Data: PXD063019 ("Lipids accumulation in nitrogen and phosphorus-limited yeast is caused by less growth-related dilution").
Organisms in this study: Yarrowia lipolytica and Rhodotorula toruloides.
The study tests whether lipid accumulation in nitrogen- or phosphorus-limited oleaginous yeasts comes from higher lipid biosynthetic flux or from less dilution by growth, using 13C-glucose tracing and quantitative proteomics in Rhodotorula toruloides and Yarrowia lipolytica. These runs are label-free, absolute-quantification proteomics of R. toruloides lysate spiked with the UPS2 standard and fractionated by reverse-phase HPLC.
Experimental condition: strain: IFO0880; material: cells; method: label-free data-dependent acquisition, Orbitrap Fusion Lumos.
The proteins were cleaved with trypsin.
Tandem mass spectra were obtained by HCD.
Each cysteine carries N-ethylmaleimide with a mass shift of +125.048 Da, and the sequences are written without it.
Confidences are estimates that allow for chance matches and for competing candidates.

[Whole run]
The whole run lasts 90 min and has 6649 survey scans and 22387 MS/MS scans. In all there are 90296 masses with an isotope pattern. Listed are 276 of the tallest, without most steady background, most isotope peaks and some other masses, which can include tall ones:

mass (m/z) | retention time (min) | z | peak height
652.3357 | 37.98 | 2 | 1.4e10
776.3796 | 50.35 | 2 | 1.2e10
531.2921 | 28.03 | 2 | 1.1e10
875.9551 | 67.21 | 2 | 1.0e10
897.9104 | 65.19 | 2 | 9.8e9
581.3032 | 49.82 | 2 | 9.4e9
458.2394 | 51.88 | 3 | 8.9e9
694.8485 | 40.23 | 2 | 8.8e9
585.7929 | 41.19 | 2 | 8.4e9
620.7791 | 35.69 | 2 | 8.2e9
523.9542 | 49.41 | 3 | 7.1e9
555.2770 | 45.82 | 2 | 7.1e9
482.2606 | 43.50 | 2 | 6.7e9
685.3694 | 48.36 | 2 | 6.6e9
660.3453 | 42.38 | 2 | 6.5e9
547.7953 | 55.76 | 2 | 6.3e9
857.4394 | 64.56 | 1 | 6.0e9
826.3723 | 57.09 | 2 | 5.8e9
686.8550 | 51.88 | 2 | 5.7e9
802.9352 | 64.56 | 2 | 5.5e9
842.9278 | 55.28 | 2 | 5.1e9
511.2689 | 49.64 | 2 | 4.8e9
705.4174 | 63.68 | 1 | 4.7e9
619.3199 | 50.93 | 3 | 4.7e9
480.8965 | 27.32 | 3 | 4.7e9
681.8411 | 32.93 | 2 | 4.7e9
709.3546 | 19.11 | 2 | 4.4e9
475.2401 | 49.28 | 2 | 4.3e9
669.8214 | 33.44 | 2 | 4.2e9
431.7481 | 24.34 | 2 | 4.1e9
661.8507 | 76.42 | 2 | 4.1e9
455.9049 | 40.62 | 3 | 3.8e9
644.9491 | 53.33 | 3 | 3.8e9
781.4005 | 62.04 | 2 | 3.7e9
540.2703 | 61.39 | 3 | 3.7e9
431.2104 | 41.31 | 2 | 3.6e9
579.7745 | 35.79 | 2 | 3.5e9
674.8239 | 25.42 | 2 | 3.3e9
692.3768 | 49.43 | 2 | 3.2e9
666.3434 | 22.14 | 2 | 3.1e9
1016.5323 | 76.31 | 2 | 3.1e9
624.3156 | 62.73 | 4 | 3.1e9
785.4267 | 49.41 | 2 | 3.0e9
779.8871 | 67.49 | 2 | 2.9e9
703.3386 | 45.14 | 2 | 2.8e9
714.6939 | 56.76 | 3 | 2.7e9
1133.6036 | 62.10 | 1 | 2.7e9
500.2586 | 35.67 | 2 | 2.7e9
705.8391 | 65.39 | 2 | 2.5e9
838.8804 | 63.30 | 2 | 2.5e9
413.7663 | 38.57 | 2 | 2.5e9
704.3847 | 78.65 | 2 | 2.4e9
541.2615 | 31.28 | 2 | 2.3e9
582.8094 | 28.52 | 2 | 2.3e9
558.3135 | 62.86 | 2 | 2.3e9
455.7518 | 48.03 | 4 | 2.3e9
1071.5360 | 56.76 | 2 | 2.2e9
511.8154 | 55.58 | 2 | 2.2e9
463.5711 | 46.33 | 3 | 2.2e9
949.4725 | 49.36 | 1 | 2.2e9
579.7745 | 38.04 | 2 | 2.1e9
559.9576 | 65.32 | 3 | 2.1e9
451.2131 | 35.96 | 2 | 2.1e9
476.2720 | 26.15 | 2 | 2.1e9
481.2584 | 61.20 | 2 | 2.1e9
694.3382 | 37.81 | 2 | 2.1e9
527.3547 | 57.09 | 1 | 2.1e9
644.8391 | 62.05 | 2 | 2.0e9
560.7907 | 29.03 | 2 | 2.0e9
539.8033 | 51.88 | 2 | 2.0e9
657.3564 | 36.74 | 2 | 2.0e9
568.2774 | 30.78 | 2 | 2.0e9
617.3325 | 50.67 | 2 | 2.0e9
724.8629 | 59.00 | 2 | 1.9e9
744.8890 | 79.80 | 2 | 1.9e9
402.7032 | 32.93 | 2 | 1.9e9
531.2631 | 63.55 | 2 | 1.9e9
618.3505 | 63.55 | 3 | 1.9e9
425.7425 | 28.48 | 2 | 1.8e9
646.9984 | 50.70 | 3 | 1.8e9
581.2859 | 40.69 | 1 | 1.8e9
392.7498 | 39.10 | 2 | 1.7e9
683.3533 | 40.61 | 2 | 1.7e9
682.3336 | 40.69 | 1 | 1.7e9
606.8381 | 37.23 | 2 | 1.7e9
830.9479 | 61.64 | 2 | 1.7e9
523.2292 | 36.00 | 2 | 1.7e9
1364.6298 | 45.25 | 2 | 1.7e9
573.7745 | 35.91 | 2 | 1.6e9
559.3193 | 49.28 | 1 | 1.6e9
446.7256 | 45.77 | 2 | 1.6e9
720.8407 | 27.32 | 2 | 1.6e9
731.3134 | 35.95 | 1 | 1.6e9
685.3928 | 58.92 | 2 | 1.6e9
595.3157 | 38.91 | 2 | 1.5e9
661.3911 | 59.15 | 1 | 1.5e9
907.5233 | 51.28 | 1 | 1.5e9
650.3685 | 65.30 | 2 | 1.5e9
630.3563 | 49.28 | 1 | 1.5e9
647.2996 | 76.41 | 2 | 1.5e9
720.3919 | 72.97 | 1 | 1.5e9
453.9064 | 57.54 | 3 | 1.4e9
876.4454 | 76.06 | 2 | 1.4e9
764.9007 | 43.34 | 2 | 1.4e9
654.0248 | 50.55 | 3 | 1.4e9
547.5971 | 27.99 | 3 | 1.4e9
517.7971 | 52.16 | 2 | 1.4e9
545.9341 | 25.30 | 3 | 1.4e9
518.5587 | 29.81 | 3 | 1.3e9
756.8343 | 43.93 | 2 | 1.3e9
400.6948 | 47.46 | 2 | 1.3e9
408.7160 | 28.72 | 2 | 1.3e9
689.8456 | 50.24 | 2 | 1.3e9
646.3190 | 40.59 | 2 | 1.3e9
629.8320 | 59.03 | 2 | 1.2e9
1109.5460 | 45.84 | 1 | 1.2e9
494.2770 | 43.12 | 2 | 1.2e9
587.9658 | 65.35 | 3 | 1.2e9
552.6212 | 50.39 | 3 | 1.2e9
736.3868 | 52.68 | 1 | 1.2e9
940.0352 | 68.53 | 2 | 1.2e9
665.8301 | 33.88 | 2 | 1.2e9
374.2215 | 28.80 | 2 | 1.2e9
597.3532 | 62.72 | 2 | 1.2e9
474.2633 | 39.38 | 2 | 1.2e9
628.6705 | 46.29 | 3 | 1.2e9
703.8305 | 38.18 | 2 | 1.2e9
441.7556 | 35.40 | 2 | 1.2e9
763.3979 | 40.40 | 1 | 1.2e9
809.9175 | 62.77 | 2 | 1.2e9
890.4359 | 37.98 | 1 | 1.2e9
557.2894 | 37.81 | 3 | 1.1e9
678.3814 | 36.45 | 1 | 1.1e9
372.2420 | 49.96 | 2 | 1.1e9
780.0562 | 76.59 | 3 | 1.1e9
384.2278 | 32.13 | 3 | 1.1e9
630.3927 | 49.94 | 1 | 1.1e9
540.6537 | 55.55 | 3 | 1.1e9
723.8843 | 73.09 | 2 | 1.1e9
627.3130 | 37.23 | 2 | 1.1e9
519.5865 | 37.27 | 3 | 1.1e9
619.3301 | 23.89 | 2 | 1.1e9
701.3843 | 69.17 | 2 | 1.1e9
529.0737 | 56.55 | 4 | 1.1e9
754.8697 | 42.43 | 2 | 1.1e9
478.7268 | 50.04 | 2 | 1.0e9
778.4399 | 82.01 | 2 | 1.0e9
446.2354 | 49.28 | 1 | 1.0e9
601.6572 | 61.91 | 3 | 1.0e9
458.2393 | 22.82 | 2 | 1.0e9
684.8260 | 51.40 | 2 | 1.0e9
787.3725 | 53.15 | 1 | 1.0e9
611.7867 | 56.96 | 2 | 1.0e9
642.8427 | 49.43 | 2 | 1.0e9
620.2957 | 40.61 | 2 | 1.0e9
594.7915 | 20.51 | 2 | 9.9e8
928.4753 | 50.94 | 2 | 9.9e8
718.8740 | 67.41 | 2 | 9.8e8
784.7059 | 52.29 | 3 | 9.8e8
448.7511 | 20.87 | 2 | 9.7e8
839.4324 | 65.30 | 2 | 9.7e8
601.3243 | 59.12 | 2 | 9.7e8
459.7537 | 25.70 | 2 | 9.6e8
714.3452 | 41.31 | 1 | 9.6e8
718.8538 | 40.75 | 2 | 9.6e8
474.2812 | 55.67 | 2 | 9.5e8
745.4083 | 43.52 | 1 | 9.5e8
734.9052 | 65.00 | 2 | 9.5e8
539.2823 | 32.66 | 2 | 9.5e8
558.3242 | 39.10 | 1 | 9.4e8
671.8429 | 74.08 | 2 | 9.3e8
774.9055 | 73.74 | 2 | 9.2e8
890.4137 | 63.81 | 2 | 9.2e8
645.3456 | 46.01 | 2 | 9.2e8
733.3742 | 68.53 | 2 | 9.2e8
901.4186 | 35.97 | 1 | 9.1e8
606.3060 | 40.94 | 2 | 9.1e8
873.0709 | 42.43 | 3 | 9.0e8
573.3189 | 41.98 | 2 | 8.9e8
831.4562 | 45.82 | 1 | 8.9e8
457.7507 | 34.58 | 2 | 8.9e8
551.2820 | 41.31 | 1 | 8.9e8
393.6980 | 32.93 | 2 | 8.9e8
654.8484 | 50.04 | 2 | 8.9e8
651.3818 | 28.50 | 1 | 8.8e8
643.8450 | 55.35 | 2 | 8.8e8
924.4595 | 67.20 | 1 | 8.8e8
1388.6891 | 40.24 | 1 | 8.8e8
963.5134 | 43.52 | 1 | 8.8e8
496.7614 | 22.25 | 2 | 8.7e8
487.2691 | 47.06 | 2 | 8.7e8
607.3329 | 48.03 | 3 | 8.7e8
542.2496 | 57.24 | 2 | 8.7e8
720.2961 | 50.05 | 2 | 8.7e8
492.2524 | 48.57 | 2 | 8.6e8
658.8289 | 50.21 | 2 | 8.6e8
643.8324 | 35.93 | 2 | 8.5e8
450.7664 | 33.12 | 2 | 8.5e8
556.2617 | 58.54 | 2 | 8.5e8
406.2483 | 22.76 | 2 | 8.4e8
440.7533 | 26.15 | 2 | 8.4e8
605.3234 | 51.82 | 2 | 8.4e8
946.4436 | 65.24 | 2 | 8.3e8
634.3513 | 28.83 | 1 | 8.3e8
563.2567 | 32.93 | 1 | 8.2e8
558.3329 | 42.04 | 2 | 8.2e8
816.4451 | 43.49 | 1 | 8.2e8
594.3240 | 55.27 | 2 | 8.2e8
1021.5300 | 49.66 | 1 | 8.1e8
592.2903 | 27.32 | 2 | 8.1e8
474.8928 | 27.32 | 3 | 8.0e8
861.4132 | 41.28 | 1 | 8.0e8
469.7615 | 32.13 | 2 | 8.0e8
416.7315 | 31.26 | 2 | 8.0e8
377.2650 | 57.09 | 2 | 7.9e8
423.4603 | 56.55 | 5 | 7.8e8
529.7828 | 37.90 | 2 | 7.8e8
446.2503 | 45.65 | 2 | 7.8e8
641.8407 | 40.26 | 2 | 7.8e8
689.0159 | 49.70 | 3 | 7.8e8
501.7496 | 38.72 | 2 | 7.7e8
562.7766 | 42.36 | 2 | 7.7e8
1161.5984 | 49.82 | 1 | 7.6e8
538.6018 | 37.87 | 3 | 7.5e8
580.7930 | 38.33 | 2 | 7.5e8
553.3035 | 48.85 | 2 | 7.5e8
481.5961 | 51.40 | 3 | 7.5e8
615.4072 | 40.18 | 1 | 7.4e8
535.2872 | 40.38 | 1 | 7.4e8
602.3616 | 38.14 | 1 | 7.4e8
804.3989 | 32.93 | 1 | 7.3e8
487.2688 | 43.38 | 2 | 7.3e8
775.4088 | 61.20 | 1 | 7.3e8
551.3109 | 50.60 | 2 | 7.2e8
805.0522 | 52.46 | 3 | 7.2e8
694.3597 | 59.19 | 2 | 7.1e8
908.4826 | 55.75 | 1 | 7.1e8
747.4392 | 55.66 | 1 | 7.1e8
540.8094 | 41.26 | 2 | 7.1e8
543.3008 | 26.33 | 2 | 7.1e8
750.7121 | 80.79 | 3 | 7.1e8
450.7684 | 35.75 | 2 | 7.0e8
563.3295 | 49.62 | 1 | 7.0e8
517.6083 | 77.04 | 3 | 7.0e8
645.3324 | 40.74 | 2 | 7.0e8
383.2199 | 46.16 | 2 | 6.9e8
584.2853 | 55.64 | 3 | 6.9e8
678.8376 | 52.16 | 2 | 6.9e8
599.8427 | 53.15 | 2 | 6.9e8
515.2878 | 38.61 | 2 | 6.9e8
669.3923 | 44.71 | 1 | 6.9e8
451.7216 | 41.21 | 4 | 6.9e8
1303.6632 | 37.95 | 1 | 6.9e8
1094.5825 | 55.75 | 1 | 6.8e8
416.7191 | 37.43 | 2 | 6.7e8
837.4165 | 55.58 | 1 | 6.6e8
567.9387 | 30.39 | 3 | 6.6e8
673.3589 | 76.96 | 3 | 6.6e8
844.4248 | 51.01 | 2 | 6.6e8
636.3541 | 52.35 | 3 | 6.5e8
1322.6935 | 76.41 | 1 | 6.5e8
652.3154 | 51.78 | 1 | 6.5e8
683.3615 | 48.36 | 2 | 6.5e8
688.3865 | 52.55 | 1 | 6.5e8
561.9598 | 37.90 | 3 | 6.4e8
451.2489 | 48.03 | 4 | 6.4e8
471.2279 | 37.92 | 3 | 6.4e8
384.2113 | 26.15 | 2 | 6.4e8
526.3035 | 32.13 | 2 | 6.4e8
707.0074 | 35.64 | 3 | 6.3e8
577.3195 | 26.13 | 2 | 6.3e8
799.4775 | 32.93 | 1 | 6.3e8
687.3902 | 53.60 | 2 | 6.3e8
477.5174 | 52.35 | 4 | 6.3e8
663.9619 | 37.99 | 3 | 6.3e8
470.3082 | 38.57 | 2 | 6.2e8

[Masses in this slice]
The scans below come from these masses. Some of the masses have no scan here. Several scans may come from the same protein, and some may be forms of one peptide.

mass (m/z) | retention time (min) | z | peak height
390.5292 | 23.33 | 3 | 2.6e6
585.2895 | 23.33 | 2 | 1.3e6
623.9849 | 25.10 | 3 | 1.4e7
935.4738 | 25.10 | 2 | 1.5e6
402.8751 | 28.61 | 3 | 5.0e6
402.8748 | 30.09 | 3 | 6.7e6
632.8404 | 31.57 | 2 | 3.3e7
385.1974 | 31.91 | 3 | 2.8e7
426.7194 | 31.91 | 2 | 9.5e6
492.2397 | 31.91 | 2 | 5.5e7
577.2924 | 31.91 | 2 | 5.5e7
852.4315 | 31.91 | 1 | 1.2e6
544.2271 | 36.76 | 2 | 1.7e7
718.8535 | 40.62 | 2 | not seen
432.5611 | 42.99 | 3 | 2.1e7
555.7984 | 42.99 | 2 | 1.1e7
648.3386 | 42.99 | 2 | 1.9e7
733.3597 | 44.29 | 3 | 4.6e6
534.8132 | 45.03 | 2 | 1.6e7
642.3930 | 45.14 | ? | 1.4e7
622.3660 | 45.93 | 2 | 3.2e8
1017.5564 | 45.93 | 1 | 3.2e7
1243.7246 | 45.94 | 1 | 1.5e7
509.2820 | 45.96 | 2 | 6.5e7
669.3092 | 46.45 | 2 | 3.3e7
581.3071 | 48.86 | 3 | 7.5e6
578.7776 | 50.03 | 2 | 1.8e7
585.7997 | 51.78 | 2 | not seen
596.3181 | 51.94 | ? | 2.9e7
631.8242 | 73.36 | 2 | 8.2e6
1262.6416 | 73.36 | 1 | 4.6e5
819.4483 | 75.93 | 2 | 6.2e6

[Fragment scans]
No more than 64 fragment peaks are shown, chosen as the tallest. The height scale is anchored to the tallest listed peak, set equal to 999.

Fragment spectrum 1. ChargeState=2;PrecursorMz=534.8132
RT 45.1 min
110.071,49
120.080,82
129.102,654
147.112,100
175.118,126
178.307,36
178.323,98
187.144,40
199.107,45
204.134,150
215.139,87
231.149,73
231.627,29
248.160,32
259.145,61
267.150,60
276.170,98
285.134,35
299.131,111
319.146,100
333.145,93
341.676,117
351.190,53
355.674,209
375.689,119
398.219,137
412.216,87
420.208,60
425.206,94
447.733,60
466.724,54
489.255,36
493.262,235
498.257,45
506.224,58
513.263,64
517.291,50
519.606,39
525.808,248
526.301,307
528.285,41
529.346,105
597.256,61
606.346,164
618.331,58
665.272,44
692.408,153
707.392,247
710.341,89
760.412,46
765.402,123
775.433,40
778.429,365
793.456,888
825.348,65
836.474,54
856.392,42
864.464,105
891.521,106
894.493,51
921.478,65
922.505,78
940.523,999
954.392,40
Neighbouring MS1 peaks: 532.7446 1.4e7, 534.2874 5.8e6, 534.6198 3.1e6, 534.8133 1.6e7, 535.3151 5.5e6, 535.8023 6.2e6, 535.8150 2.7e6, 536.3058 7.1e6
Interpreted peaks:
y1+	175.118
y4+	529.346
y5+	692.408
y6+	793.456
y7+	940.523
b2+	276.170
y7-H2O+	922.505
b2-NH3+	259.145
precursor-H2O++	525.808
precursor-NH3++	526.301
immonium F	120.080
Proposed sequence: KFTYQLIR
How sure: 99%
Protein: Cyclin-dependent kinase 1 (AAT19DRAFT_11854, A0A2S9ZVS8)

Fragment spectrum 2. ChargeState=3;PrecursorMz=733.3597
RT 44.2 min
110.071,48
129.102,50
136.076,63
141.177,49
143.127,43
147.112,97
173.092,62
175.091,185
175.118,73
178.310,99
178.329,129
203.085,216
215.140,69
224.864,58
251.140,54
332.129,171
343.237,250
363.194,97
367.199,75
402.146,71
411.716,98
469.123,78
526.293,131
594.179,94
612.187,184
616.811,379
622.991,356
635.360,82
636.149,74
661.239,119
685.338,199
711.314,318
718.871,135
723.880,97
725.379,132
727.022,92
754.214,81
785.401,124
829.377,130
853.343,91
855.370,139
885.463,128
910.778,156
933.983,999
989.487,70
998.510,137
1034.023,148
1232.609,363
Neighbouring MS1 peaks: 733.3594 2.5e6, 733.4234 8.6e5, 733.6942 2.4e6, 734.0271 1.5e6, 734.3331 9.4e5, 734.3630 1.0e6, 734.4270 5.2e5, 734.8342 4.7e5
Interpreted peaks:
y1+	175.118
y7+	725.379
y7++	363.194
y8++	411.716
y12+	1232.609
y12++	616.811
y13++	685.338
y15++	785.401
y17++	885.463
y18++	933.983
y18+++	622.991
y19++	998.510
y20++	1034.023
b2+	203.085
b3+	332.129
y19-H2O++	989.487
a2+	175.091
PTVTVH internal	635.360
immonium H	110.071
Proposed sequence: MAEPTVTVHPPESPPPGANNR
How sure: 99%
Protein: Alpha/Beta hydrolase fold (AAT19DRAFT_12513, A0A2T0AGH7)

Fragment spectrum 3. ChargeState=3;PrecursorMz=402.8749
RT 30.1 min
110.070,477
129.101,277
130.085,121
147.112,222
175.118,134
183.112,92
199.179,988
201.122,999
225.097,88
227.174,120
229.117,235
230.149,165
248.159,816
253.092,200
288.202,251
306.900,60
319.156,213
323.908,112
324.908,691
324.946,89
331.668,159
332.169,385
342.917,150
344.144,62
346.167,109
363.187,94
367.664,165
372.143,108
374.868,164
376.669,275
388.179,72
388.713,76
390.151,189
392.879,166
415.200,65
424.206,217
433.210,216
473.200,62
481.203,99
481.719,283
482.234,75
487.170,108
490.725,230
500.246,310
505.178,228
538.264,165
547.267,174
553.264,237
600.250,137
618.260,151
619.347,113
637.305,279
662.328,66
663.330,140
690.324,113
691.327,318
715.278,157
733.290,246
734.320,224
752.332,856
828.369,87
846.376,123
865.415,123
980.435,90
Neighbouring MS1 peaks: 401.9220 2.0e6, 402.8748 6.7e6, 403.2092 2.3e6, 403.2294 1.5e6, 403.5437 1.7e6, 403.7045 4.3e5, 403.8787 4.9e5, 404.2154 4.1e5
Interpreted peaks:
y1+	147.112
y2+	248.159
y3+	363.187
y4+	500.246
y5+	637.305
y5++	319.156
y6+	752.332
y6++	376.669
y7+	865.415
y7++	433.210
y8+	980.435
y8++	490.725
y9++	547.267
b2+	227.174
y1-H2O+	129.101
y1-NH3+	130.085
y2-H2O+	230.149
y4-H2O+	482.234
y6-H2O+	734.320
y6-H2O++	367.664
y7-H2O++	424.206
y8-H2O++	481.719
y9-H2O++	538.264
a2+	199.179
LD-CO internal	201.122
N[Deamidated]H-CO internal	225.097
LD internal	229.117
N[Deamidated]H internal	253.092
DIN[Deamidated] internal	344.144
N[Deamidated]HH internal	390.151
DIN[Deamidated]H internal	481.203
N[Deamidated]HHD internal	505.178
immonium H	110.070
Proposed sequence: LLDIN[Deamidated]HHDTK
How sure: 99%
Protein: Cyclin-dependent kinase 1 (AAT19DRAFT_11854, A0A2S9ZVS8)

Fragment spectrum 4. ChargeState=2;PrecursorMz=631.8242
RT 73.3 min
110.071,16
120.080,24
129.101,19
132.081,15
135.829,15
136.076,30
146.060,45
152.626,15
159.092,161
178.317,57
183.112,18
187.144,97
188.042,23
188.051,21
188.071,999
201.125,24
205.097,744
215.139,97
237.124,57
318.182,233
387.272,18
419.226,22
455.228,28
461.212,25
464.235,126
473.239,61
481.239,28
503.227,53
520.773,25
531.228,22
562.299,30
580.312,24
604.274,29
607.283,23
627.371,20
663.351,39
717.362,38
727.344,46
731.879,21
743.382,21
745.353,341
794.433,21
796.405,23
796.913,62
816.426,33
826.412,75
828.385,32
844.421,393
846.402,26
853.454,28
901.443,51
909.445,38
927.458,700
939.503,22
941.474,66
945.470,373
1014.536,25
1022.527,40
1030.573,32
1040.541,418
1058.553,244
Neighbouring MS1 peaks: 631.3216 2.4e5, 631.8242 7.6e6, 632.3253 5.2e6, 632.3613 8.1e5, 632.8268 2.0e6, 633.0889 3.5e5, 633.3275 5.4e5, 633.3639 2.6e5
Interpreted peaks:
y1+	205.097
y2+	318.182
y3+	419.226
b4+	503.227
b6+	745.353
b7+	844.421
b8+	945.470
b8++	473.239
b9+	1058.553
b6-H2O+	727.344
b7-H2O+	826.412
b8-H2O+	927.458
b8-H2O++	464.235
b9-H2O+	1040.541
b9-H2O++	520.773
a2+	237.124
a6+	717.362
a7+	816.426
VT-H2O internal	183.112
TL-CO internal	187.144
VT internal	201.125
TL internal	215.139
THEI internal	481.239
immonium H	110.071
immonium Y	136.076
immonium W	159.092
Proposed sequence: TYTHEIVTLW
How sure: 99%
Protein: Cyclin-dependent kinase 1 (AAT19DRAFT_11854, A0A2S9ZVS8)

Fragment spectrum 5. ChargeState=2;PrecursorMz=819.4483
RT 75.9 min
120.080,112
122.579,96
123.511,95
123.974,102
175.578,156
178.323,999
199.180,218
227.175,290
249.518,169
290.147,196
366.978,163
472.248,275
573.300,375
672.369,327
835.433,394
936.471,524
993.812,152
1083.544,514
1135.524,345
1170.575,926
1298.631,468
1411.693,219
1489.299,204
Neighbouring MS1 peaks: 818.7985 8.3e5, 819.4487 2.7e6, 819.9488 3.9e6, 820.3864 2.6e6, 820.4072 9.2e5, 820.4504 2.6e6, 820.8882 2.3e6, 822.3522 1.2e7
Interpreted peaks:
y4+	472.248
y5+	573.300
y6+	672.369
y7+	835.433
y8+	936.471
y9+	1083.544
y10+	1170.575
y11+	1298.631
b2+	227.175
a2+	199.180
immonium F	120.080
Proposed sequence: LLLQSFTYVTPAER
How sure: 99%
Protein: FGENESH: predicted gene_6.241 protein (FGENESH: predicted gene_6.241, A0A0K3CEU1)

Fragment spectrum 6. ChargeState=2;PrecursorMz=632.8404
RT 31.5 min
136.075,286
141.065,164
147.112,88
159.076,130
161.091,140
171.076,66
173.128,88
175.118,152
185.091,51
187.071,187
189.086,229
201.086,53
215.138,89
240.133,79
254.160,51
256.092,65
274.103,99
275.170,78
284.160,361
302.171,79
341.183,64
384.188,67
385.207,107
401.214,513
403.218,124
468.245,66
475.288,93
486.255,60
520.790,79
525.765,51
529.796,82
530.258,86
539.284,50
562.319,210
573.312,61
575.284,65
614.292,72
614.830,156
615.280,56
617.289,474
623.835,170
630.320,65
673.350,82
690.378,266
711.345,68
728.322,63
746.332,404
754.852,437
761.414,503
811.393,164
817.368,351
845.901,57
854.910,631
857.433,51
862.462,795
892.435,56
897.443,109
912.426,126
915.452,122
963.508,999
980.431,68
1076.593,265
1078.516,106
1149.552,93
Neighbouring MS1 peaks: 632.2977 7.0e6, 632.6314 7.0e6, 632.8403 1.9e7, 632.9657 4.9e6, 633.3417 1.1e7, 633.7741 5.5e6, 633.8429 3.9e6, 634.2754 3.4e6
Interpreted peaks:
y1+	147.112
y2+	275.170
y4+	475.288
y5+	562.319
y6+	690.378
y7+	761.414
y8+	862.462
y9+	963.508
y10+	1076.593
b2+	189.086
b3+	302.171
b4+	403.218
y6-NH3+	673.350
y10-H2O++	529.796
y11-H2O++	573.312
b2-H2O+	171.076
b3-H2O+	284.160
b4-H2O+	385.207
b5-H2O+	486.255
a2+	161.091
precursor-H2O++	623.835
LT internal	215.138
Proposed sequence: TSLTTAQSSLQK
How sure: 99%
Protein: BY PROTMAP: gi|342320351|gb|EGU12292.1| putative Tubulin binding protein [Rhodotorula glutinis ATCC 204091] (FGENESH: predicted gene_18.55, A0A0K3CRB4)
Another precursor seems to contribute: ADSLSRPSTYAESEPRE [z=3] - b2+ 187.071, b3+ 274.103, y3+ 401.214, y4+ 530.258, y5+ 617.289, b6+ 630.320, y6+ 746.332, y7+ 817.368, b9+ 915.452, y8+ 980.431, b10+ 1078.516, b11+ 1149.552

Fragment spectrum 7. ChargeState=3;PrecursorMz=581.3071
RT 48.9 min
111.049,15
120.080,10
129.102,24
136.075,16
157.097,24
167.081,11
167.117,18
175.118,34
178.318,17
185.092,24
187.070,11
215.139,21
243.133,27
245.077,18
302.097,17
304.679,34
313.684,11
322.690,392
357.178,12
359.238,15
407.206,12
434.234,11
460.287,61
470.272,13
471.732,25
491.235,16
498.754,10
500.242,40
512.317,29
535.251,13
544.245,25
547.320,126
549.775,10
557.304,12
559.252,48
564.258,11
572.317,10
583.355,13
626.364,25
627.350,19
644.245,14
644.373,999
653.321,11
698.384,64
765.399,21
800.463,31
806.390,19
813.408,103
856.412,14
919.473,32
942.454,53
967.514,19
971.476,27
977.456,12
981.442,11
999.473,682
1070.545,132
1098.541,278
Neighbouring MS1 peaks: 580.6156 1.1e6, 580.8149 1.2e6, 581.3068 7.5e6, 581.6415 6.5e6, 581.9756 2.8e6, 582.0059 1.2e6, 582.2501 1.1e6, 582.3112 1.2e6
Interpreted peaks:
y1+	175.118
y3+	359.238
y4+	460.287
y5+	547.320
y6+	644.373
y6++	322.690
y8+	800.463
b4+	512.317
b5+	583.355
b6+	698.384
b7+	813.408
b7++	407.206
b8+	942.454
b8++	471.732
b9+	999.473
b9++	500.242
b10+	1098.541
b10++	549.775
y6-H2O+	626.364
y6-NH3+	627.350
y6-H2O++	313.684
b9-H2O++	491.235
a9+	971.476
a10+	1070.545
GV-CO internal	129.102
GV internal	157.097
PS-H2O internal	167.081
PS internal	185.092
AD internal	187.070
LE-CO internal	215.139
LE internal	243.133
DE internal	245.077
ADD internal	302.097
PSTA internal	357.178
RLEA internal	470.272
Proposed sequence: IRLEADDEGVPSTAIR
How sure: 99%
Protein: Cyclin-dependent kinase 1 (AAT19DRAFT_11854, A0A2S9ZVS8)

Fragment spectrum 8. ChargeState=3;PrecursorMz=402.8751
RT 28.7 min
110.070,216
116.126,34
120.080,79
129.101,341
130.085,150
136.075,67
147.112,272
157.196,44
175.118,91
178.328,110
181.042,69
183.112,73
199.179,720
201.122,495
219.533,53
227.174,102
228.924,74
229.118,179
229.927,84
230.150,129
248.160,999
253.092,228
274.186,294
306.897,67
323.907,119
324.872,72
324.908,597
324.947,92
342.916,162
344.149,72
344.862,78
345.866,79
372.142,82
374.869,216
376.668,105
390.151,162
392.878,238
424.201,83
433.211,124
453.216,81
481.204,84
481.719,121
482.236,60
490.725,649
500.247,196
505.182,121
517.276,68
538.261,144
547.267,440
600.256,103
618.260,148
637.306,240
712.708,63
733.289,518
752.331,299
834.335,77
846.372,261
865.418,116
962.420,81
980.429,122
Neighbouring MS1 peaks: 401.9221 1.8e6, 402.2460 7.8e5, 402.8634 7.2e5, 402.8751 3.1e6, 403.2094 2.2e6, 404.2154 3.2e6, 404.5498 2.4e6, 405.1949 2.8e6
Same precursor as scan 3. The peaks in common include that scan's y5+, y6+, y6++, y7+, y7++, y8+, y8++ and y9++.
Interpreted peaks:
y1+	147.112
y2+	248.160
y4+	500.247
y5+	637.306
y6+	752.331
y6++	376.668
y7+	865.418
y7++	433.211
y8+	980.429
y8++	490.725
y9++	547.267
b2+	227.174
y1-H2O+	129.101
y1-NH3+	130.085
y2-H2O+	230.150
y4-H2O+	482.236
y7-H2O++	424.201
y8-H2O+	962.420
y8-H2O++	481.719
y9-H2O++	538.261
a2+	199.179
LD-CO internal	201.122
LD internal	229.118
N[Deamidated]H internal	253.092
N[Deamidated]HH internal	390.151
DIN[Deamidated]H internal	481.204
N[Deamidated]HHD internal	505.182
immonium H	110.070
Proposed sequence: LLDIN[Deamidated]HHDTK
How sure: 99%
Protein: Cyclin-dependent kinase 1 (AAT19DRAFT_11854, A0A2S9ZVS8)

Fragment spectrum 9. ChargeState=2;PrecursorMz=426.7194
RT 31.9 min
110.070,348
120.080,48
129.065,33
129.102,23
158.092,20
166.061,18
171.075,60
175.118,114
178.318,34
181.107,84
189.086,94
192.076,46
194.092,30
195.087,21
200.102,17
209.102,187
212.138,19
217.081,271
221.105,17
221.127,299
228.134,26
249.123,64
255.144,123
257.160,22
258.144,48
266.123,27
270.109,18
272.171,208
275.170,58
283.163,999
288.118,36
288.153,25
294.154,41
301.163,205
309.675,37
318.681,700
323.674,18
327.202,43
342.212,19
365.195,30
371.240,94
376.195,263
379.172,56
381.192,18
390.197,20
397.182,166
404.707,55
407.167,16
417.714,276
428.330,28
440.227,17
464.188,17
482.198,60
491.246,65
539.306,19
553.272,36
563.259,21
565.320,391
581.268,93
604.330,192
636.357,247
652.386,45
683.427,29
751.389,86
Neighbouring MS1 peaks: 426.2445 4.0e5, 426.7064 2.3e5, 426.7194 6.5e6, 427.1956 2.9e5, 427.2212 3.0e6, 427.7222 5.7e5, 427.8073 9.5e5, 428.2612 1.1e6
Interpreted peaks:
y1+	175.118
y2+	272.171
y3+	371.240
y5+	565.320
y5++	283.163
y6+	636.357
y6++	318.681
y7+	751.389
y7++	376.195
b2+	217.081
b3+	288.118
b5+	482.198
b6+	581.268
y1-NH3+	158.092
y2-NH3+	255.144
b3-H2O+	270.109
b4-H2O+	407.167
b5-H2O+	464.188
b6-H2O+	563.259
a2+	189.086
a6+	553.272
precursor-H2O++	417.714
AH-CO internal	181.107
HG internal	195.087
AH internal	209.102
AHG internal	266.123
HGV internal	294.154
AHGV internal	365.195
immonium H	110.070
Proposed sequence: TDAHGVPR
How sure: 99%
Protein: Alpha/Beta hydrolase fold (AAT19DRAFT_12513, A0A2T0AGH7)

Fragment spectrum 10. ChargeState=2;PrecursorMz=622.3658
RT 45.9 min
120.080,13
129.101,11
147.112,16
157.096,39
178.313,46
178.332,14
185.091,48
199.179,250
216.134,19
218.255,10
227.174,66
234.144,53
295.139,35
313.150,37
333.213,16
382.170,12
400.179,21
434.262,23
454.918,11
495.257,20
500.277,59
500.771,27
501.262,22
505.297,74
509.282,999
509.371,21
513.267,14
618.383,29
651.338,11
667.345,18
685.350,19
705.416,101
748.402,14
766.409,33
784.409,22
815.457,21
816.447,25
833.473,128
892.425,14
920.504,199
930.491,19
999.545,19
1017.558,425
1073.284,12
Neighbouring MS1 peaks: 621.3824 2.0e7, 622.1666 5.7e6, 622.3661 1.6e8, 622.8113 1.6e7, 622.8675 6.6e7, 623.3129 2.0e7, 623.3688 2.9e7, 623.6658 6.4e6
Interpreted peaks:
y1+	147.112
y2+	234.144
y3+	333.213
y4+	434.262
y5+	505.297
y6+	618.383
y7+	705.416
y8+	833.473
y9+	920.504
y10+	1017.558
y10++	509.282
b2+	227.174
y1-H2O+	129.101
y2-H2O+	216.134
y8-H2O+	815.457
y8-NH3+	816.447
y10-H2O+	999.545
y10-H2O++	500.277
y10-NH3++	500.771
a2+	199.179
PS-CO internal	157.096
PS internal	185.091
PSQ-H2O internal	295.139
PSQ internal	313.150
PSQSI internal	513.267
Proposed sequence: LIPSQSIATVSK
How sure: 99%
Protein: Alpha/Beta hydrolase fold (AAT19DRAFT_12513, A0A2T0AGH7)

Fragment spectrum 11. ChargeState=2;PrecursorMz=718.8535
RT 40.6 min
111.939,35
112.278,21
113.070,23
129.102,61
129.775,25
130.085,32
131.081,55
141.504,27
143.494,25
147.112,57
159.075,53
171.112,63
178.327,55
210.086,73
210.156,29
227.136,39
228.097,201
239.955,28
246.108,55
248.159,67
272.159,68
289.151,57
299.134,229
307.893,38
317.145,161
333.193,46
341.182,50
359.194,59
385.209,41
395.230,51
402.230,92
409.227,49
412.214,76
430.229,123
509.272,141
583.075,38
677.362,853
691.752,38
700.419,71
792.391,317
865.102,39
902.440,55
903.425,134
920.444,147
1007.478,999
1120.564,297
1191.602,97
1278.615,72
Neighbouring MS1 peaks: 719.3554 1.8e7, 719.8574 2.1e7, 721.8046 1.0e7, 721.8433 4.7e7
Interpreted peaks:
y1+	147.112
y2+	248.159
y3+	395.230
y5+	509.272
y7+	677.362
y8+	792.391
y9+	920.444
y10+	1007.478
y11+	1120.564
y12+	1191.602
y13+	1278.615
b2+	159.075
b3+	246.108
b4+	317.145
b5+	430.229
y1-H2O+	129.102
y1-NH3+	130.085
y9-H2O+	902.440
y9-NH3+	903.425
b3-H2O+	228.097
b4-H2O+	299.134
b5-H2O+	412.214
a2+	131.081
a4+	289.151
SAL internal	272.159
SSAL internal	359.194
Proposed sequence: ASSALSQDPAGGFTK
How sure: 99%
Protein: Large ribosomal subunit protein mL49 (FGENESH: predicted gene_5.100, A0A0K3CAB0)

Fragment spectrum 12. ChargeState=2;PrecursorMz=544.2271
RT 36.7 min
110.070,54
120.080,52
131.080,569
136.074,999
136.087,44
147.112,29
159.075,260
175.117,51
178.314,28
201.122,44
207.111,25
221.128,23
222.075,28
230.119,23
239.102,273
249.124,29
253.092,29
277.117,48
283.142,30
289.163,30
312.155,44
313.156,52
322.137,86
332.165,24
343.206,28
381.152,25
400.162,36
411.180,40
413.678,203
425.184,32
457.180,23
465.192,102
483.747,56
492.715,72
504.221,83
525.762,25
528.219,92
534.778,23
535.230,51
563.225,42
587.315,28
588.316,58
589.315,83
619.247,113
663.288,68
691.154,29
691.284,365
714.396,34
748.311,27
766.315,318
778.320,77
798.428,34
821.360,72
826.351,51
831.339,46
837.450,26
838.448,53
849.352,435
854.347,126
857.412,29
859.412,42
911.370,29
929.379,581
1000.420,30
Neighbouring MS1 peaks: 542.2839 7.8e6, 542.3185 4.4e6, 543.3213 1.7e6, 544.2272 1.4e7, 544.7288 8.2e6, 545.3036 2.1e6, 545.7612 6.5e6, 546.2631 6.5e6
Interpreted peaks:
y2+	239.102
y5+	504.221
y6+	619.247
y7+	766.315
y8+	929.379
y8++	465.192
y9+	1000.420
b2+	159.075
b3+	322.137
b7+	778.320
b8+	849.352
b8++	425.184
y7-H2O+	748.311
y8-H2O+	911.370
b8-H2O+	831.339
a2+	131.080
a8+	821.360
precursor-H2O++	535.230
DH internal	253.092
DHGA internal	381.152
FDH internal	400.162
FDHG internal	457.180
YFDH internal	563.225
immonium H	110.070
immonium F	120.080
immonium Y	136.074
Proposed sequence: SAYFDHGAYG
How sure: 99%
Protein: Cyclin-dependent kinase 1 (AAT19DRAFT_11854, A0A2S9ZVS8)

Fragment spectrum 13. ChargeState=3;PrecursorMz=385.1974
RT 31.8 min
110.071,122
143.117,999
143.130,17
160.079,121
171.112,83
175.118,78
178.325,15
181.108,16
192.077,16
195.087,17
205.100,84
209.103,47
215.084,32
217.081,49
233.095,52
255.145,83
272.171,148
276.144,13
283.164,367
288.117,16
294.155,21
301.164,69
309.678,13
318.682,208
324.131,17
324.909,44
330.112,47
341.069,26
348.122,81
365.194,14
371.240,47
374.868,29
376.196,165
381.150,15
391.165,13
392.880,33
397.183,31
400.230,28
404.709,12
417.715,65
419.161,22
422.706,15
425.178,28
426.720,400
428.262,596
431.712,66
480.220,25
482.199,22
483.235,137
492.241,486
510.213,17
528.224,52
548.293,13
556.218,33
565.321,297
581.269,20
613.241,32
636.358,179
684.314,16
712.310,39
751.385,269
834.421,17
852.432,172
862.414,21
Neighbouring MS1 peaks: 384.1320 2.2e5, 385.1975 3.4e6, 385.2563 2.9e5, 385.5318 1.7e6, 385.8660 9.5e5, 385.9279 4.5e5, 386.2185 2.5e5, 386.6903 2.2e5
Relative to scan 9, the neutral mass is about 301.15 Da heavier. The two peak together, so the shorter may have broken off the longer in the ion source. The peaks in common include that scan's y2+, y3+, y5+, y5++, y6+, y6++, y7+ and y7++.
Interpreted peaks:
y1+	175.118
y2+	272.171
y3+	371.240
y4+	428.262
y5+	565.321
y5++	283.164
y6+	636.358
y6++	318.682
y7+	751.385
y7++	376.196
y8+	852.432
y8++	426.720
y9++	492.241
b2+	171.112
y2-NH3+	255.145
y5-NH3+	548.293
y8-H2O+	834.421
y8-H2O++	417.715
y9-H2O++	483.235
a2+	143.117
AH-CO internal	181.108
HG internal	195.087
MT-CO internal	205.100
AH internal	209.103
MT-H2O internal	215.084
TD internal	217.081
MT internal	233.095
TDA internal	288.117
HGV internal	294.155
DAH internal	324.131
MTD-H2O internal	330.112
MTD internal	348.122
AHGV internal	365.194
DAHG internal	381.150
MTDA internal	419.161
TDAH internal	425.178
immonium H	110.071
Proposed sequence: GIMTDAHGVPR
How sure: 99%
Protein: Alpha/Beta hydrolase fold (AAT19DRAFT_12513, A0A2T0AGH7)

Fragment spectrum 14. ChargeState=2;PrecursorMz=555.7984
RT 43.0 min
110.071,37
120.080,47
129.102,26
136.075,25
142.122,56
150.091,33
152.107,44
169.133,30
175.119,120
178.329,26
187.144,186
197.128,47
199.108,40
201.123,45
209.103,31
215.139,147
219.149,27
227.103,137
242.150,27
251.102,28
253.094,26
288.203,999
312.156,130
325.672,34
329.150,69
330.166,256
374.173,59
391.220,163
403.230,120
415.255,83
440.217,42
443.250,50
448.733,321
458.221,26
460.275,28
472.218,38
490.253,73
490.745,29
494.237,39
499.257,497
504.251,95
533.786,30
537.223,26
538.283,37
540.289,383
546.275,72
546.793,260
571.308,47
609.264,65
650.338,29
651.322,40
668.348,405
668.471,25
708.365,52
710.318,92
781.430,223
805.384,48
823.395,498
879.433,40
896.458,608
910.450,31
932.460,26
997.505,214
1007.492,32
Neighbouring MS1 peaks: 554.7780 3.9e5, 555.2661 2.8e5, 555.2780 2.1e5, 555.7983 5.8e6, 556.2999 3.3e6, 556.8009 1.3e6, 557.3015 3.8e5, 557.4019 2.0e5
Interpreted peaks:
y1+	175.119
y2+	288.203
y3+	403.230
y4+	540.289
y5+	668.348
y6+	781.430
y6++	391.220
y7+	896.458
y7++	448.733
y8+	997.505
y8++	499.257
b2+	215.139
b3+	330.166
b4+	443.250
b5+	571.308
b6+	708.365
b7+	823.395
y5-H2O+	650.338
y5-NH3+	651.322
y5-H2O++	325.672
y7-NH3+	879.433
y7-NH3++	440.217
y8-H2O++	490.253
y8-NH3++	490.745
b2-H2O+	197.128
b3-H2O+	312.156
b7-H2O+	805.384
a2+	187.144
a4+	415.255
precursor-H2O++	546.793
LQ internal	242.150
HD internal	253.094
TDLQ internal	458.221
DLQH internal	494.237
immonium H	110.071
Proposed sequence: LTDLQHDIR
How sure: 99%
Protein: Large ribosomal subunit protein mL49 (FGENESH: predicted gene_5.100, A0A0K3CAB0)

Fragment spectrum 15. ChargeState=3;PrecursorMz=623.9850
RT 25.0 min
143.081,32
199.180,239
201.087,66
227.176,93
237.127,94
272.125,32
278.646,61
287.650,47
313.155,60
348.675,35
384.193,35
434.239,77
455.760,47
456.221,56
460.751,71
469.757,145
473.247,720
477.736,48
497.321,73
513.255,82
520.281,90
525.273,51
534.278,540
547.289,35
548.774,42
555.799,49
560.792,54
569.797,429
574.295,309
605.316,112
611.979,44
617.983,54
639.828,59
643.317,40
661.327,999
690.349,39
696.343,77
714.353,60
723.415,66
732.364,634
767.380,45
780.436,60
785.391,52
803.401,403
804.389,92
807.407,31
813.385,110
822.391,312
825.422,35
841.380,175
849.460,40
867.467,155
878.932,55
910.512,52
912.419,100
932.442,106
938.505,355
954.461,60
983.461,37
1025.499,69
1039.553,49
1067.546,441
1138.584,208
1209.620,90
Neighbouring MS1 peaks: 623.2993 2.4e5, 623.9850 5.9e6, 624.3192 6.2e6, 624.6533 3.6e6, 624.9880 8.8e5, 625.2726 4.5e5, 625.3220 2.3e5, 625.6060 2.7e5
Interpreted peaks:
y4+	473.247
y4++	237.127
y5+	574.295
y5++	287.650
y6+	661.327
y7+	732.364
y8+	803.401
y9+	932.442
y16++	822.391
y17++	878.932
b2+	227.176
b4+	497.321
b6+	723.415
b7+	780.436
b8+	867.467
b8++	434.239
b9+	938.505
b9++	469.757
b10+	1067.546
b10++	534.278
b11+	1138.584
b11++	569.797
b12+	1209.620
b12++	605.316
y4-NH3+	456.221
y5-H2O++	278.646
y6-H2O+	643.317
y7-H2O+	714.353
y8-H2O+	785.391
y16-H2O++	813.385
b8-H2O+	849.460
b9-H2O++	460.751
b10-H2O++	525.273
b11-H2O++	560.792
b13-H2O++	639.828
b14-H2O++	690.349
a2+	199.180
a9+	910.512
a10+	1039.553
precursor-H2O+++	617.983
AA internal	143.081
AE internal	201.087
AEA internal	272.125
Proposed sequence: LINRPEGSAEAASTPNSR
How sure: 99%
Protein: BY PROTMAP: gi|342320351|gb|EGU12292.1| putative Tubulin binding protein [Rhodotorula glutinis ATCC 204091] (FGENESH: predicted gene_18.55, A0A0K3CRB4)

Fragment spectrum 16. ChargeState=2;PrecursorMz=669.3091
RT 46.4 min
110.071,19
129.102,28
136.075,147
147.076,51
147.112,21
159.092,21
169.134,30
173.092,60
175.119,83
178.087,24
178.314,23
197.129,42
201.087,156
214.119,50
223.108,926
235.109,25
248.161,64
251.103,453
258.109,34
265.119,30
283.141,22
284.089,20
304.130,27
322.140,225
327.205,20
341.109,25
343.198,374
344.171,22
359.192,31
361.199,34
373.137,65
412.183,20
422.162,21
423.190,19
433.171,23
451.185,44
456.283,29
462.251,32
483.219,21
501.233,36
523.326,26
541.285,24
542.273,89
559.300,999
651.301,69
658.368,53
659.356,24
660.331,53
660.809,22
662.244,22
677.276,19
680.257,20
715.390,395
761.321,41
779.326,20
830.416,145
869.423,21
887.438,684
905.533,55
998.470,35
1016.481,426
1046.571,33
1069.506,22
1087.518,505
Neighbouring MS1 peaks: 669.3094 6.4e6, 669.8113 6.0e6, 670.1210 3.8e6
Interpreted peaks:
y1+	175.119
y2+	361.199
y3+	462.251
y4+	559.300
y5+	658.368
y6+	715.390
y7+	830.416
y8+	887.438
y9+	1016.481
y10+	1087.518
b2+	251.103
b3+	322.140
b4+	451.185
b7+	680.257
b8+	779.326
y2-NH3+	344.171
y4-H2O+	541.285
y4-NH3+	542.273
y8-H2O+	869.423
y9-H2O+	998.470
y10-H2O+	1069.506
b3-H2O+	304.130
b4-H2O+	433.171
b7-H2O+	662.244
a2+	223.108
a4+	423.190
VP-CO internal	169.134
AE-CO internal	173.092
VP internal	197.129
AE internal	201.087
YA internal	235.109
AEG internal	258.109
AEGD internal	373.137
immonium Y	136.075
immonium W	159.092
Proposed sequence: SYAEGDGVPTWR
How sure: 99%
Protein: FGENESH: predicted gene_6.241 protein (FGENESH: predicted gene_6.241, A0A0K3CEU1)

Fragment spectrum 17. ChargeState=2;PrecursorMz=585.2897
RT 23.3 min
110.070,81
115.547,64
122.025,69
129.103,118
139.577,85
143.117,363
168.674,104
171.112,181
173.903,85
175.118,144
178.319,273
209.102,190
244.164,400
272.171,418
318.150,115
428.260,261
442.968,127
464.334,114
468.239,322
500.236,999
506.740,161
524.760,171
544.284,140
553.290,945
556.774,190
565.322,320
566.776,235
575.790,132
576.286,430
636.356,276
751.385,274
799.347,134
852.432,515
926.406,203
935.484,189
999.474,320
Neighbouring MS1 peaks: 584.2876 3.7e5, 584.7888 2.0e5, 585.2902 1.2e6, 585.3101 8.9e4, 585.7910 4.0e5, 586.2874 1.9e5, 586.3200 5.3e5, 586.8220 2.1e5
Against scan 13, this peptide measures about 15.99 Da heavier. Shared peaks include scan 13's b2+, y1+, y2+, y4+, y5+, y6+, y7+ and y8+. Moved by the same mass, divided by the ion's charge: that scan's y9++ to 500.236.
Interpreted peaks:
y1+	175.118
y2+	272.171
y4+	428.260
y5+	565.322
y6+	636.356
y7+	751.385
y8+	852.432
y9+	999.474
y9++	500.236
y10++	556.774
b2+	171.112
b3+	318.150
b8+	799.347
y9-CH4SO++	468.239
a2+	143.117
precursor-CH4SO++	553.290
precursor-H2O++	576.286
AH internal	209.102
immonium H	110.070
Proposed sequence: GIM[Oxidation]TDAHGVPR
How sure: 99%
Protein: Alpha/Beta hydrolase fold (AAT19DRAFT_12513, A0A2T0AGH7)

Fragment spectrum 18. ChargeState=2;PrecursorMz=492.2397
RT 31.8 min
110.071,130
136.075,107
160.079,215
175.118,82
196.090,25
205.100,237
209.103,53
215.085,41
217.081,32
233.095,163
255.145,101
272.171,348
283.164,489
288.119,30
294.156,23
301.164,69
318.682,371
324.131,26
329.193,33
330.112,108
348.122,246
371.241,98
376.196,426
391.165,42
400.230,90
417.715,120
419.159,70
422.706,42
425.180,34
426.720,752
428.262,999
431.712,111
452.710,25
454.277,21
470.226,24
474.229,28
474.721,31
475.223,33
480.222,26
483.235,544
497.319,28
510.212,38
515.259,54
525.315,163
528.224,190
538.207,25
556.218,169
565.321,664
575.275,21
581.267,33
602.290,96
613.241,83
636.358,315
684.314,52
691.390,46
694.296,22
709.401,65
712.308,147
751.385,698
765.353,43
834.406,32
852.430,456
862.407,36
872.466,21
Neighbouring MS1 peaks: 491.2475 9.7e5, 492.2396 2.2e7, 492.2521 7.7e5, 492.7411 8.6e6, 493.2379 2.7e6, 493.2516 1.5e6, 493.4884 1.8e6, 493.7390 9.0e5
Compared with scan 9, the neutral mass is about 131.04 Da heavier. The two peak together, so the shorter may have broken off the longer in the ion source. The peaks in common include that scan's y2+, y3+, y5+, y5++, y6+, y6++, y7+ and y7++. Shifted by that mass: scan 9's b2+ to 348.122 (b3+ here), b3+ to 419.159 (b4+ here), b5+ to 613.241 (b6+ here), b6+ to 712.308 (b7+ here).
Interpreted peaks:
y1+	175.118
y2+	272.171
y3+	371.241
y4+	428.262
y5+	565.321
y5++	283.164
y6+	636.358
y6++	318.682
y7+	751.385
y7++	376.196
y8+	852.430
y8++	426.720
b2+	233.095
b3+	348.122
b4+	419.159
b5+	556.218
b6+	613.241
b7+	712.308
y2-NH3+	255.145
y8-H2O++	417.715
b2-H2O+	215.085
b3-H2O+	330.112
b5-H2O+	538.207
b7-H2O+	694.296
a2+	205.100
a4+	391.165
a5+	528.224
a7+	684.314
precursor-H2O++	483.235
AH internal	209.103
TD internal	217.081
TDA internal	288.119
HGV internal	294.156
DAH internal	324.131
TDAH internal	425.180
immonium H	110.071
Proposed sequence: MTDAHGVPR
How sure: 99%
Protein: Alpha/Beta hydrolase fold (AAT19DRAFT_12513, A0A2T0AGH7)

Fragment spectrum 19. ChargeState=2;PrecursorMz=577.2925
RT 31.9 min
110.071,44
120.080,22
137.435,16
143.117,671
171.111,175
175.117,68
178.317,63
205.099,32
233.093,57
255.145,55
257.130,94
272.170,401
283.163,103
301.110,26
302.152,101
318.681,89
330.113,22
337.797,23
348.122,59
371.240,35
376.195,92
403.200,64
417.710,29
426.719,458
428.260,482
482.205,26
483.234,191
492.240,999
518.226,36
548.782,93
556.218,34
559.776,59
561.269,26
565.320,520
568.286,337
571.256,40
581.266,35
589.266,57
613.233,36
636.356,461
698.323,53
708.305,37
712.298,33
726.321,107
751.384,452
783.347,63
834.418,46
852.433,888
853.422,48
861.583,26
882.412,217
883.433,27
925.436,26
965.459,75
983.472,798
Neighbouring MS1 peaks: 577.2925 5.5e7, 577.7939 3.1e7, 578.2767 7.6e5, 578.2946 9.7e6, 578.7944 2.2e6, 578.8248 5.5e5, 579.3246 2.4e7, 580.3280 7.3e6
The same neutral mass as scan 13, at another charge and at about the same time. The peaks in common include scan 13's y5++, y6+, y6++, y7+, y7++, y8+, y8++ and y9++.
Interpreted peaks:
y1+	175.117
y2+	272.170
y3+	371.240
y4+	428.260
y5+	565.320
y5++	283.163
y6+	636.356
y6++	318.681
y7+	751.384
y7++	376.195
y8+	852.433
y8++	426.719
y9+	983.472
y9++	492.240
y10++	548.782
b2+	171.111
b3+	302.152
b4+	403.200
b5+	518.226
b6+	589.266
b7+	726.321
b8+	783.347
b9+	882.412
y2-NH3+	255.145
y8-H2O+	834.418
y8-H2O++	417.710
y9-H2O+	965.459
y9-H2O++	483.234
b6-H2O+	571.256
b7-H2O+	708.305
a2+	143.117
a6+	561.269
a7+	698.323
precursor-H2O++	568.286
MT-CO internal	205.099
MT internal	233.093
MTD-H2O internal	330.113
MTD internal	348.122
immonium H	110.071
Proposed sequence: GIMTDAHGVPR
How sure: 99%
Protein: Alpha/Beta hydrolase fold (AAT19DRAFT_12513, A0A2T0AGH7)

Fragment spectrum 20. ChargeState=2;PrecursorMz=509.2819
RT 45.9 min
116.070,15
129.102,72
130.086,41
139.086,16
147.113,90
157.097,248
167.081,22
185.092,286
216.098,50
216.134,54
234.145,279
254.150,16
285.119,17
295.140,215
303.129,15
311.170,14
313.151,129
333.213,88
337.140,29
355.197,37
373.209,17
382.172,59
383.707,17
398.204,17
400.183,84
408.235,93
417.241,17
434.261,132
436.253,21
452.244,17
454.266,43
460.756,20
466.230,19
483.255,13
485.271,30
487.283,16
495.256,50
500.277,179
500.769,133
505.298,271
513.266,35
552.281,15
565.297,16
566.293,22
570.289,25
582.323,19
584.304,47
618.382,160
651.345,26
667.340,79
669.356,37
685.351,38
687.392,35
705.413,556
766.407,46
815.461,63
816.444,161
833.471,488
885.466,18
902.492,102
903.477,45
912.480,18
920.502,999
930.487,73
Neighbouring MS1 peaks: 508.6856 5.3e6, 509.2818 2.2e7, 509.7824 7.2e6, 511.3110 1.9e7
Against scan 10, this peptide measures about 226.17 Da lighter. The two peak together, so the shorter may have broken off the longer in the ion source. Shared peaks include that scan's y2+, y3+, y4+, y5+, y6+, y7+, y8+ and y9+.
Interpreted peaks:
y1+	147.113
y2+	234.145
y3+	333.213
y4+	434.261
y5+	505.298
y6+	618.382
y7+	705.413
y8+	833.471
y8++	417.241
y9+	920.502
y9++	460.756
b2+	185.092
b3+	313.151
b4+	400.183
b5+	513.266
b6+	584.304
b7+	685.351
y1-H2O+	129.102
y1-NH3+	130.086
y2-H2O+	216.134
y5-H2O+	487.283
y8-H2O+	815.461
y8-NH3+	816.444
y8-H2O++	408.235
y9-H2O+	902.492
y9-NH3+	903.477
y9-NH3++	452.244
b2-H2O+	167.081
b3-H2O+	295.140
b4-H2O+	382.172
b5-H2O+	495.256
b6-H2O+	566.293
b7-H2O+	667.340
b8-H2O+	766.407
a2+	157.097
a5+	485.271
precursor-H2O++	500.277
precursor-NH3++	500.769
SQ internal	216.098
SQS-H2O internal	285.119
SQS internal	303.129
SIAT internal	373.209
Proposed sequence: PSQSIATVSK
How sure: 99%
Protein: Alpha/Beta hydrolase fold (AAT19DRAFT_12513, A0A2T0AGH7)

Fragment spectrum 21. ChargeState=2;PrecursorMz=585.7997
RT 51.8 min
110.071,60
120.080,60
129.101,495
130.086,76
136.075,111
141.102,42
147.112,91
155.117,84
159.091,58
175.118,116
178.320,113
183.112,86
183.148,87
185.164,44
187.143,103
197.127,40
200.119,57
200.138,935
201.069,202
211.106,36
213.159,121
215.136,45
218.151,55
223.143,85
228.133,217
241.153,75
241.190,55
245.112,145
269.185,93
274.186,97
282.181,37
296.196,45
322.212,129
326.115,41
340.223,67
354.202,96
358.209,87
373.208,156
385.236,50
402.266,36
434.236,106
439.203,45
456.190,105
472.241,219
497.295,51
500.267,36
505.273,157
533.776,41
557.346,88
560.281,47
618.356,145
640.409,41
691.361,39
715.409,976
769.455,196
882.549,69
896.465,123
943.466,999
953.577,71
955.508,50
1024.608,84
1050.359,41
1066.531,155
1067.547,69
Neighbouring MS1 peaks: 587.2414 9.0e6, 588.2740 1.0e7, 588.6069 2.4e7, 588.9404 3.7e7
Interpreted peaks:
y1+	175.118
y4+	434.236
y5+	505.273
y6+	618.356
y7+	715.409
y7++	358.209
y8+	943.466
y8++	472.241
b2+	228.133
b3+	456.190
b2-NH3+	211.106
a2+	200.138
PIA internal	282.181
CP internal	326.115
IATS internal	373.208
ICP internal	439.203
Proposed sequence: NICPIATSAR
How sure: 99%
Protein: Alpha/Beta hydrolase fold (AAT19DRAFT_12513, A0A2T0AGH7)

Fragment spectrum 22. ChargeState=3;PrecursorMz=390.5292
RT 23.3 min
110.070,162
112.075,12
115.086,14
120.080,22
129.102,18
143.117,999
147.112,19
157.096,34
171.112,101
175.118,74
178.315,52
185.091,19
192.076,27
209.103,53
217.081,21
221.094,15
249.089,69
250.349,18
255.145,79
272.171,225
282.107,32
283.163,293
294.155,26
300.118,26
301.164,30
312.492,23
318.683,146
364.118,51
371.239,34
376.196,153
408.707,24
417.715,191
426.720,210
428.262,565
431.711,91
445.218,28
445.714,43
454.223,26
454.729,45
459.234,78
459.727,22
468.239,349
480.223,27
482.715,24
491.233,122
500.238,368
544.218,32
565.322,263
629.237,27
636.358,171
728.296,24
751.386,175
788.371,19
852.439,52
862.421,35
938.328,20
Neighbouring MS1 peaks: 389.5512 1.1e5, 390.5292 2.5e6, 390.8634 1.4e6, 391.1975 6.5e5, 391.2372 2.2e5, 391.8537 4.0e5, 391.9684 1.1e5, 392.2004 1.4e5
Same neutral mass as scan 17, at another charge and at about the same time. Shared peaks include scan 17's y1+, y2+, y4+, y5+, y6+, y7+, y8+ and y9++.
Interpreted peaks:
y1+	175.118
y2+	272.171
y3+	371.239
y4+	428.262
y5+	565.322
y5++	283.163
y6+	636.358
y6++	318.683
y7+	751.386
y7++	376.196
y8+	852.439
y8++	426.720
y9++	500.238
b2+	171.112
y2-NH3+	255.145
y8-H2O++	417.715
y9-CH4SO++	468.239
y9-H2O++	491.233
a2+	143.117
GV-CO internal	129.102
GV internal	157.096
AH internal	209.103
TD internal	217.081
M[Oxidation]T-CO internal	221.094
M[Oxidation]T internal	249.089
HGV internal	294.155
M[Oxidation]TD internal	364.118
immonium H	110.070
Proposed sequence: GIM[Oxidation]TDAHGVPR
How sure: 99%
Protein: Alpha/Beta hydrolase fold (AAT19DRAFT_12513, A0A2T0AGH7)

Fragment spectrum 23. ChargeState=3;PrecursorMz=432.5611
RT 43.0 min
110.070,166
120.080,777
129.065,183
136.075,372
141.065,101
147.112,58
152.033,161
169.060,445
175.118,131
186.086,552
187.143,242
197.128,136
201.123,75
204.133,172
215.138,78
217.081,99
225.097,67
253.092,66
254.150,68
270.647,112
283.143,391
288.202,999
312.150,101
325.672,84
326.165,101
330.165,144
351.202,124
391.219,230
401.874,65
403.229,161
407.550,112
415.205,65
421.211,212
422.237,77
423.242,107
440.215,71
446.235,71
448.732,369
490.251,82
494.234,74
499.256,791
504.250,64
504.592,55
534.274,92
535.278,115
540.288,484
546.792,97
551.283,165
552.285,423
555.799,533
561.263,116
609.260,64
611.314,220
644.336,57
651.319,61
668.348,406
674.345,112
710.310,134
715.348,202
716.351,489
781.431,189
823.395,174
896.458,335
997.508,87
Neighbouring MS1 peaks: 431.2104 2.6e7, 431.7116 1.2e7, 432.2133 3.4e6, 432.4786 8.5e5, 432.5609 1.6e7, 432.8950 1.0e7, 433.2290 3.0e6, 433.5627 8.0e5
Compared with scan 14, the neutral mass is about 185.08 Da heavier. The two peak together, so the shorter may have broken off the longer in the ion source. Recurring here: that scan's y4+, y5+, y6+, y6++, y7+, y7++, y8+ and y8++.
Interpreted peaks:
y1+	175.118
y2+	288.202
y3+	403.229
y4+	540.288
y4++	270.647
y5+	668.348
y6+	781.431
y6++	391.219
y7+	896.458
y7++	448.732
y8+	997.508
y8++	499.256
y9++	555.799
b2+	186.086
y5-NH3+	651.319
y5-H2O++	325.672
y5-NH3++	326.165
y7-NH3++	440.215
y8-H2O++	490.251
y9-H2O++	546.792
b2-NH3+	169.060
LT-CO internal	187.143
LT-H2O internal	197.128
LT internal	215.138
TD internal	217.081
HD-CO internal	225.097
HD internal	253.092
LTD internal	330.165
DLQH internal	494.234
immonium H	110.070
Proposed sequence: GQLTDLQHDIR
How sure: 99%
Protein: Large ribosomal subunit protein mL49 (FGENESH: predicted gene_5.100, A0A0K3CAB0)

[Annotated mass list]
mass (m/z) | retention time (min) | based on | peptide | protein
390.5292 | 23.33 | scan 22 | GIM[Oxidation]TDAHGVPR | Alpha/Beta hydrolase fold (A0A2T0AGH7)
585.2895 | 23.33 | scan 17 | GIM[Oxidation]TDAHGVPR | Alpha/Beta hydrolase fold (A0A2T0AGH7)
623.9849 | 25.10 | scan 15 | LINRPEGSAEAASTPNSR | BY PROTMAP: gi|342320351|gb|EGU12292.1| putative Tubulin binding protein [Rhodotorula glutinis ATCC 204091] (A0A0K3CRB4)
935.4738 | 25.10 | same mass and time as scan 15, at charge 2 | LINRPEGSAEAASTPNSR | BY PROTMAP: gi|342320351|gb|EGU12292.1| putative Tubulin binding protein [Rhodotorula glutinis ATCC 204091] (A0A0K3CRB4)
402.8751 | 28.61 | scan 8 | LLDIN[Deamidated]HHDTK | Cyclin-dependent kinase 1 (A0A2S9ZVS8)
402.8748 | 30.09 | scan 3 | LLDIN[Deamidated]HHDTK | Cyclin-dependent kinase 1 (A0A2S9ZVS8)
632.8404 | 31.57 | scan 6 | TSLTTAQSSLQK | BY PROTMAP: gi|342320351|gb|EGU12292.1| putative Tubulin binding protein [Rhodotorula glutinis ATCC 204091] (A0A0K3CRB4)
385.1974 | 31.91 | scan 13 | GIMTDAHGVPR | Alpha/Beta hydrolase fold (A0A2T0AGH7)
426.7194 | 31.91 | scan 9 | TDAHGVPR | Alpha/Beta hydrolase fold (A0A2T0AGH7)
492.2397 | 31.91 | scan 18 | MTDAHGVPR | Alpha/Beta hydrolase fold (A0A2T0AGH7)
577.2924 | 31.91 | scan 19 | GIMTDAHGVPR | Alpha/Beta hydrolase fold (A0A2T0AGH7)
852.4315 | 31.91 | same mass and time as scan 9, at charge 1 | TDAHGVPR | Alpha/Beta hydrolase fold (A0A2T0AGH7)
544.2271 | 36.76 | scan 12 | SAYFDHGAYG | Cyclin-dependent kinase 1 (A0A2S9ZVS8)
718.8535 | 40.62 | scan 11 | ASSALSQDPAGGFTK | Large ribosomal subunit protein mL49 (A0A0K3CAB0)
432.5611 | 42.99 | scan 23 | GQLTDLQHDIR | Large ribosomal subunit protein mL49 (A0A0K3CAB0)
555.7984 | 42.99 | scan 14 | LTDLQHDIR | Large ribosomal subunit protein mL49 (A0A0K3CAB0)
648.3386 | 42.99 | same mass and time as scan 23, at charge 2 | GQLTDLQHDIR | Large ribosomal subunit protein mL49 (A0A0K3CAB0)
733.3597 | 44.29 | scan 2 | MAEPTVTVHPPESPPPGANNR | Alpha/Beta hydrolase fold (A0A2T0AGH7)
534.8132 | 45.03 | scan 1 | KFTYQLIR | Cyclin-dependent kinase 1 (A0A2S9ZVS8)
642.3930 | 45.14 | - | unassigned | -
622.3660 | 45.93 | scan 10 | LIPSQSIATVSK | Alpha/Beta hydrolase fold (A0A2T0AGH7)
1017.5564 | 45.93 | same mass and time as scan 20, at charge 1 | PSQSIATVSK | Alpha/Beta hydrolase fold (A0A2T0AGH7)
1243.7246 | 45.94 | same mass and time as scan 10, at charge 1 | LIPSQSIATVSK | Alpha/Beta hydrolase fold (A0A2T0AGH7)
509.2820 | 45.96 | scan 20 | PSQSIATVSK | Alpha/Beta hydrolase fold (A0A2T0AGH7)
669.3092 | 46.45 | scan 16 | SYAEGDGVPTWR | FGENESH: predicted gene_6.241 protein (A0A0K3CEU1)
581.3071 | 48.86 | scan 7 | IRLEADDEGVPSTAIR | Cyclin-dependent kinase 1 (A0A2S9ZVS8)
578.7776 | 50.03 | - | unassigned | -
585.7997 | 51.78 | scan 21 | NICPIATSAR | Alpha/Beta hydrolase fold (A0A2T0AGH7)
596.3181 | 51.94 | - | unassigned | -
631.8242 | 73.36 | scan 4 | TYTHEIVTLW | Cyclin-dependent kinase 1 (A0A2S9ZVS8)
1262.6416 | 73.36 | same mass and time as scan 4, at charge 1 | TYTHEIVTLW | Cyclin-dependent kinase 1 (A0A2S9ZVS8)
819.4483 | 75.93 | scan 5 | LLLQSFTYVTPAER | FGENESH: predicted gene_6.241 protein (A0A0K3CEU1)

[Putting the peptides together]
- Scans 1, 3, 4, 7, 8 and 12: 5 peptides of Cyclin-dependent kinase 1 (AAT19DRAFT_11854, A0A2S9ZVS8). These scans cover residues 37-52, 68-77, 109-116, 161-170 and 286-295 of its 296 residues.
- Scans 2, 9, 10, 13, 17, 18, 19, 20, 21 and 22: 7 peptides of Alpha/Beta hydrolase fold (AAT19DRAFT_12513, A0A2T0AGH7). These scans cover residues 2-22, 26-37, 183-192 and 278-288 of its 494 residues.
- Scans 5 and 16: 2 peptides of FGENESH: predicted gene_6.241 protein (FGENESH: predicted gene_6.241, A0A0K3CEU1). These scans cover residues 548-561 and 564-575 of its 673 residues.
- Scans 6 and 15: 2 peptides of BY PROTMAP: gi|342320351|gb|EGU12292.1| putative Tubulin binding protein [Rhodotorula glutinis ATCC 204091] (FGENESH: predicted gene_18.55, A0A0K3CRB4). These scans cover residues 449-460 and 1857-1874 of its 2701 residues.
- Scans 11, 14 and 23: 3 peptides of Large ribosomal subunit protein mL49 (FGENESH: predicted gene_5.100, A0A0K3CAB0). These scans cover residues 52-66 and 110-120 of its 156 residues.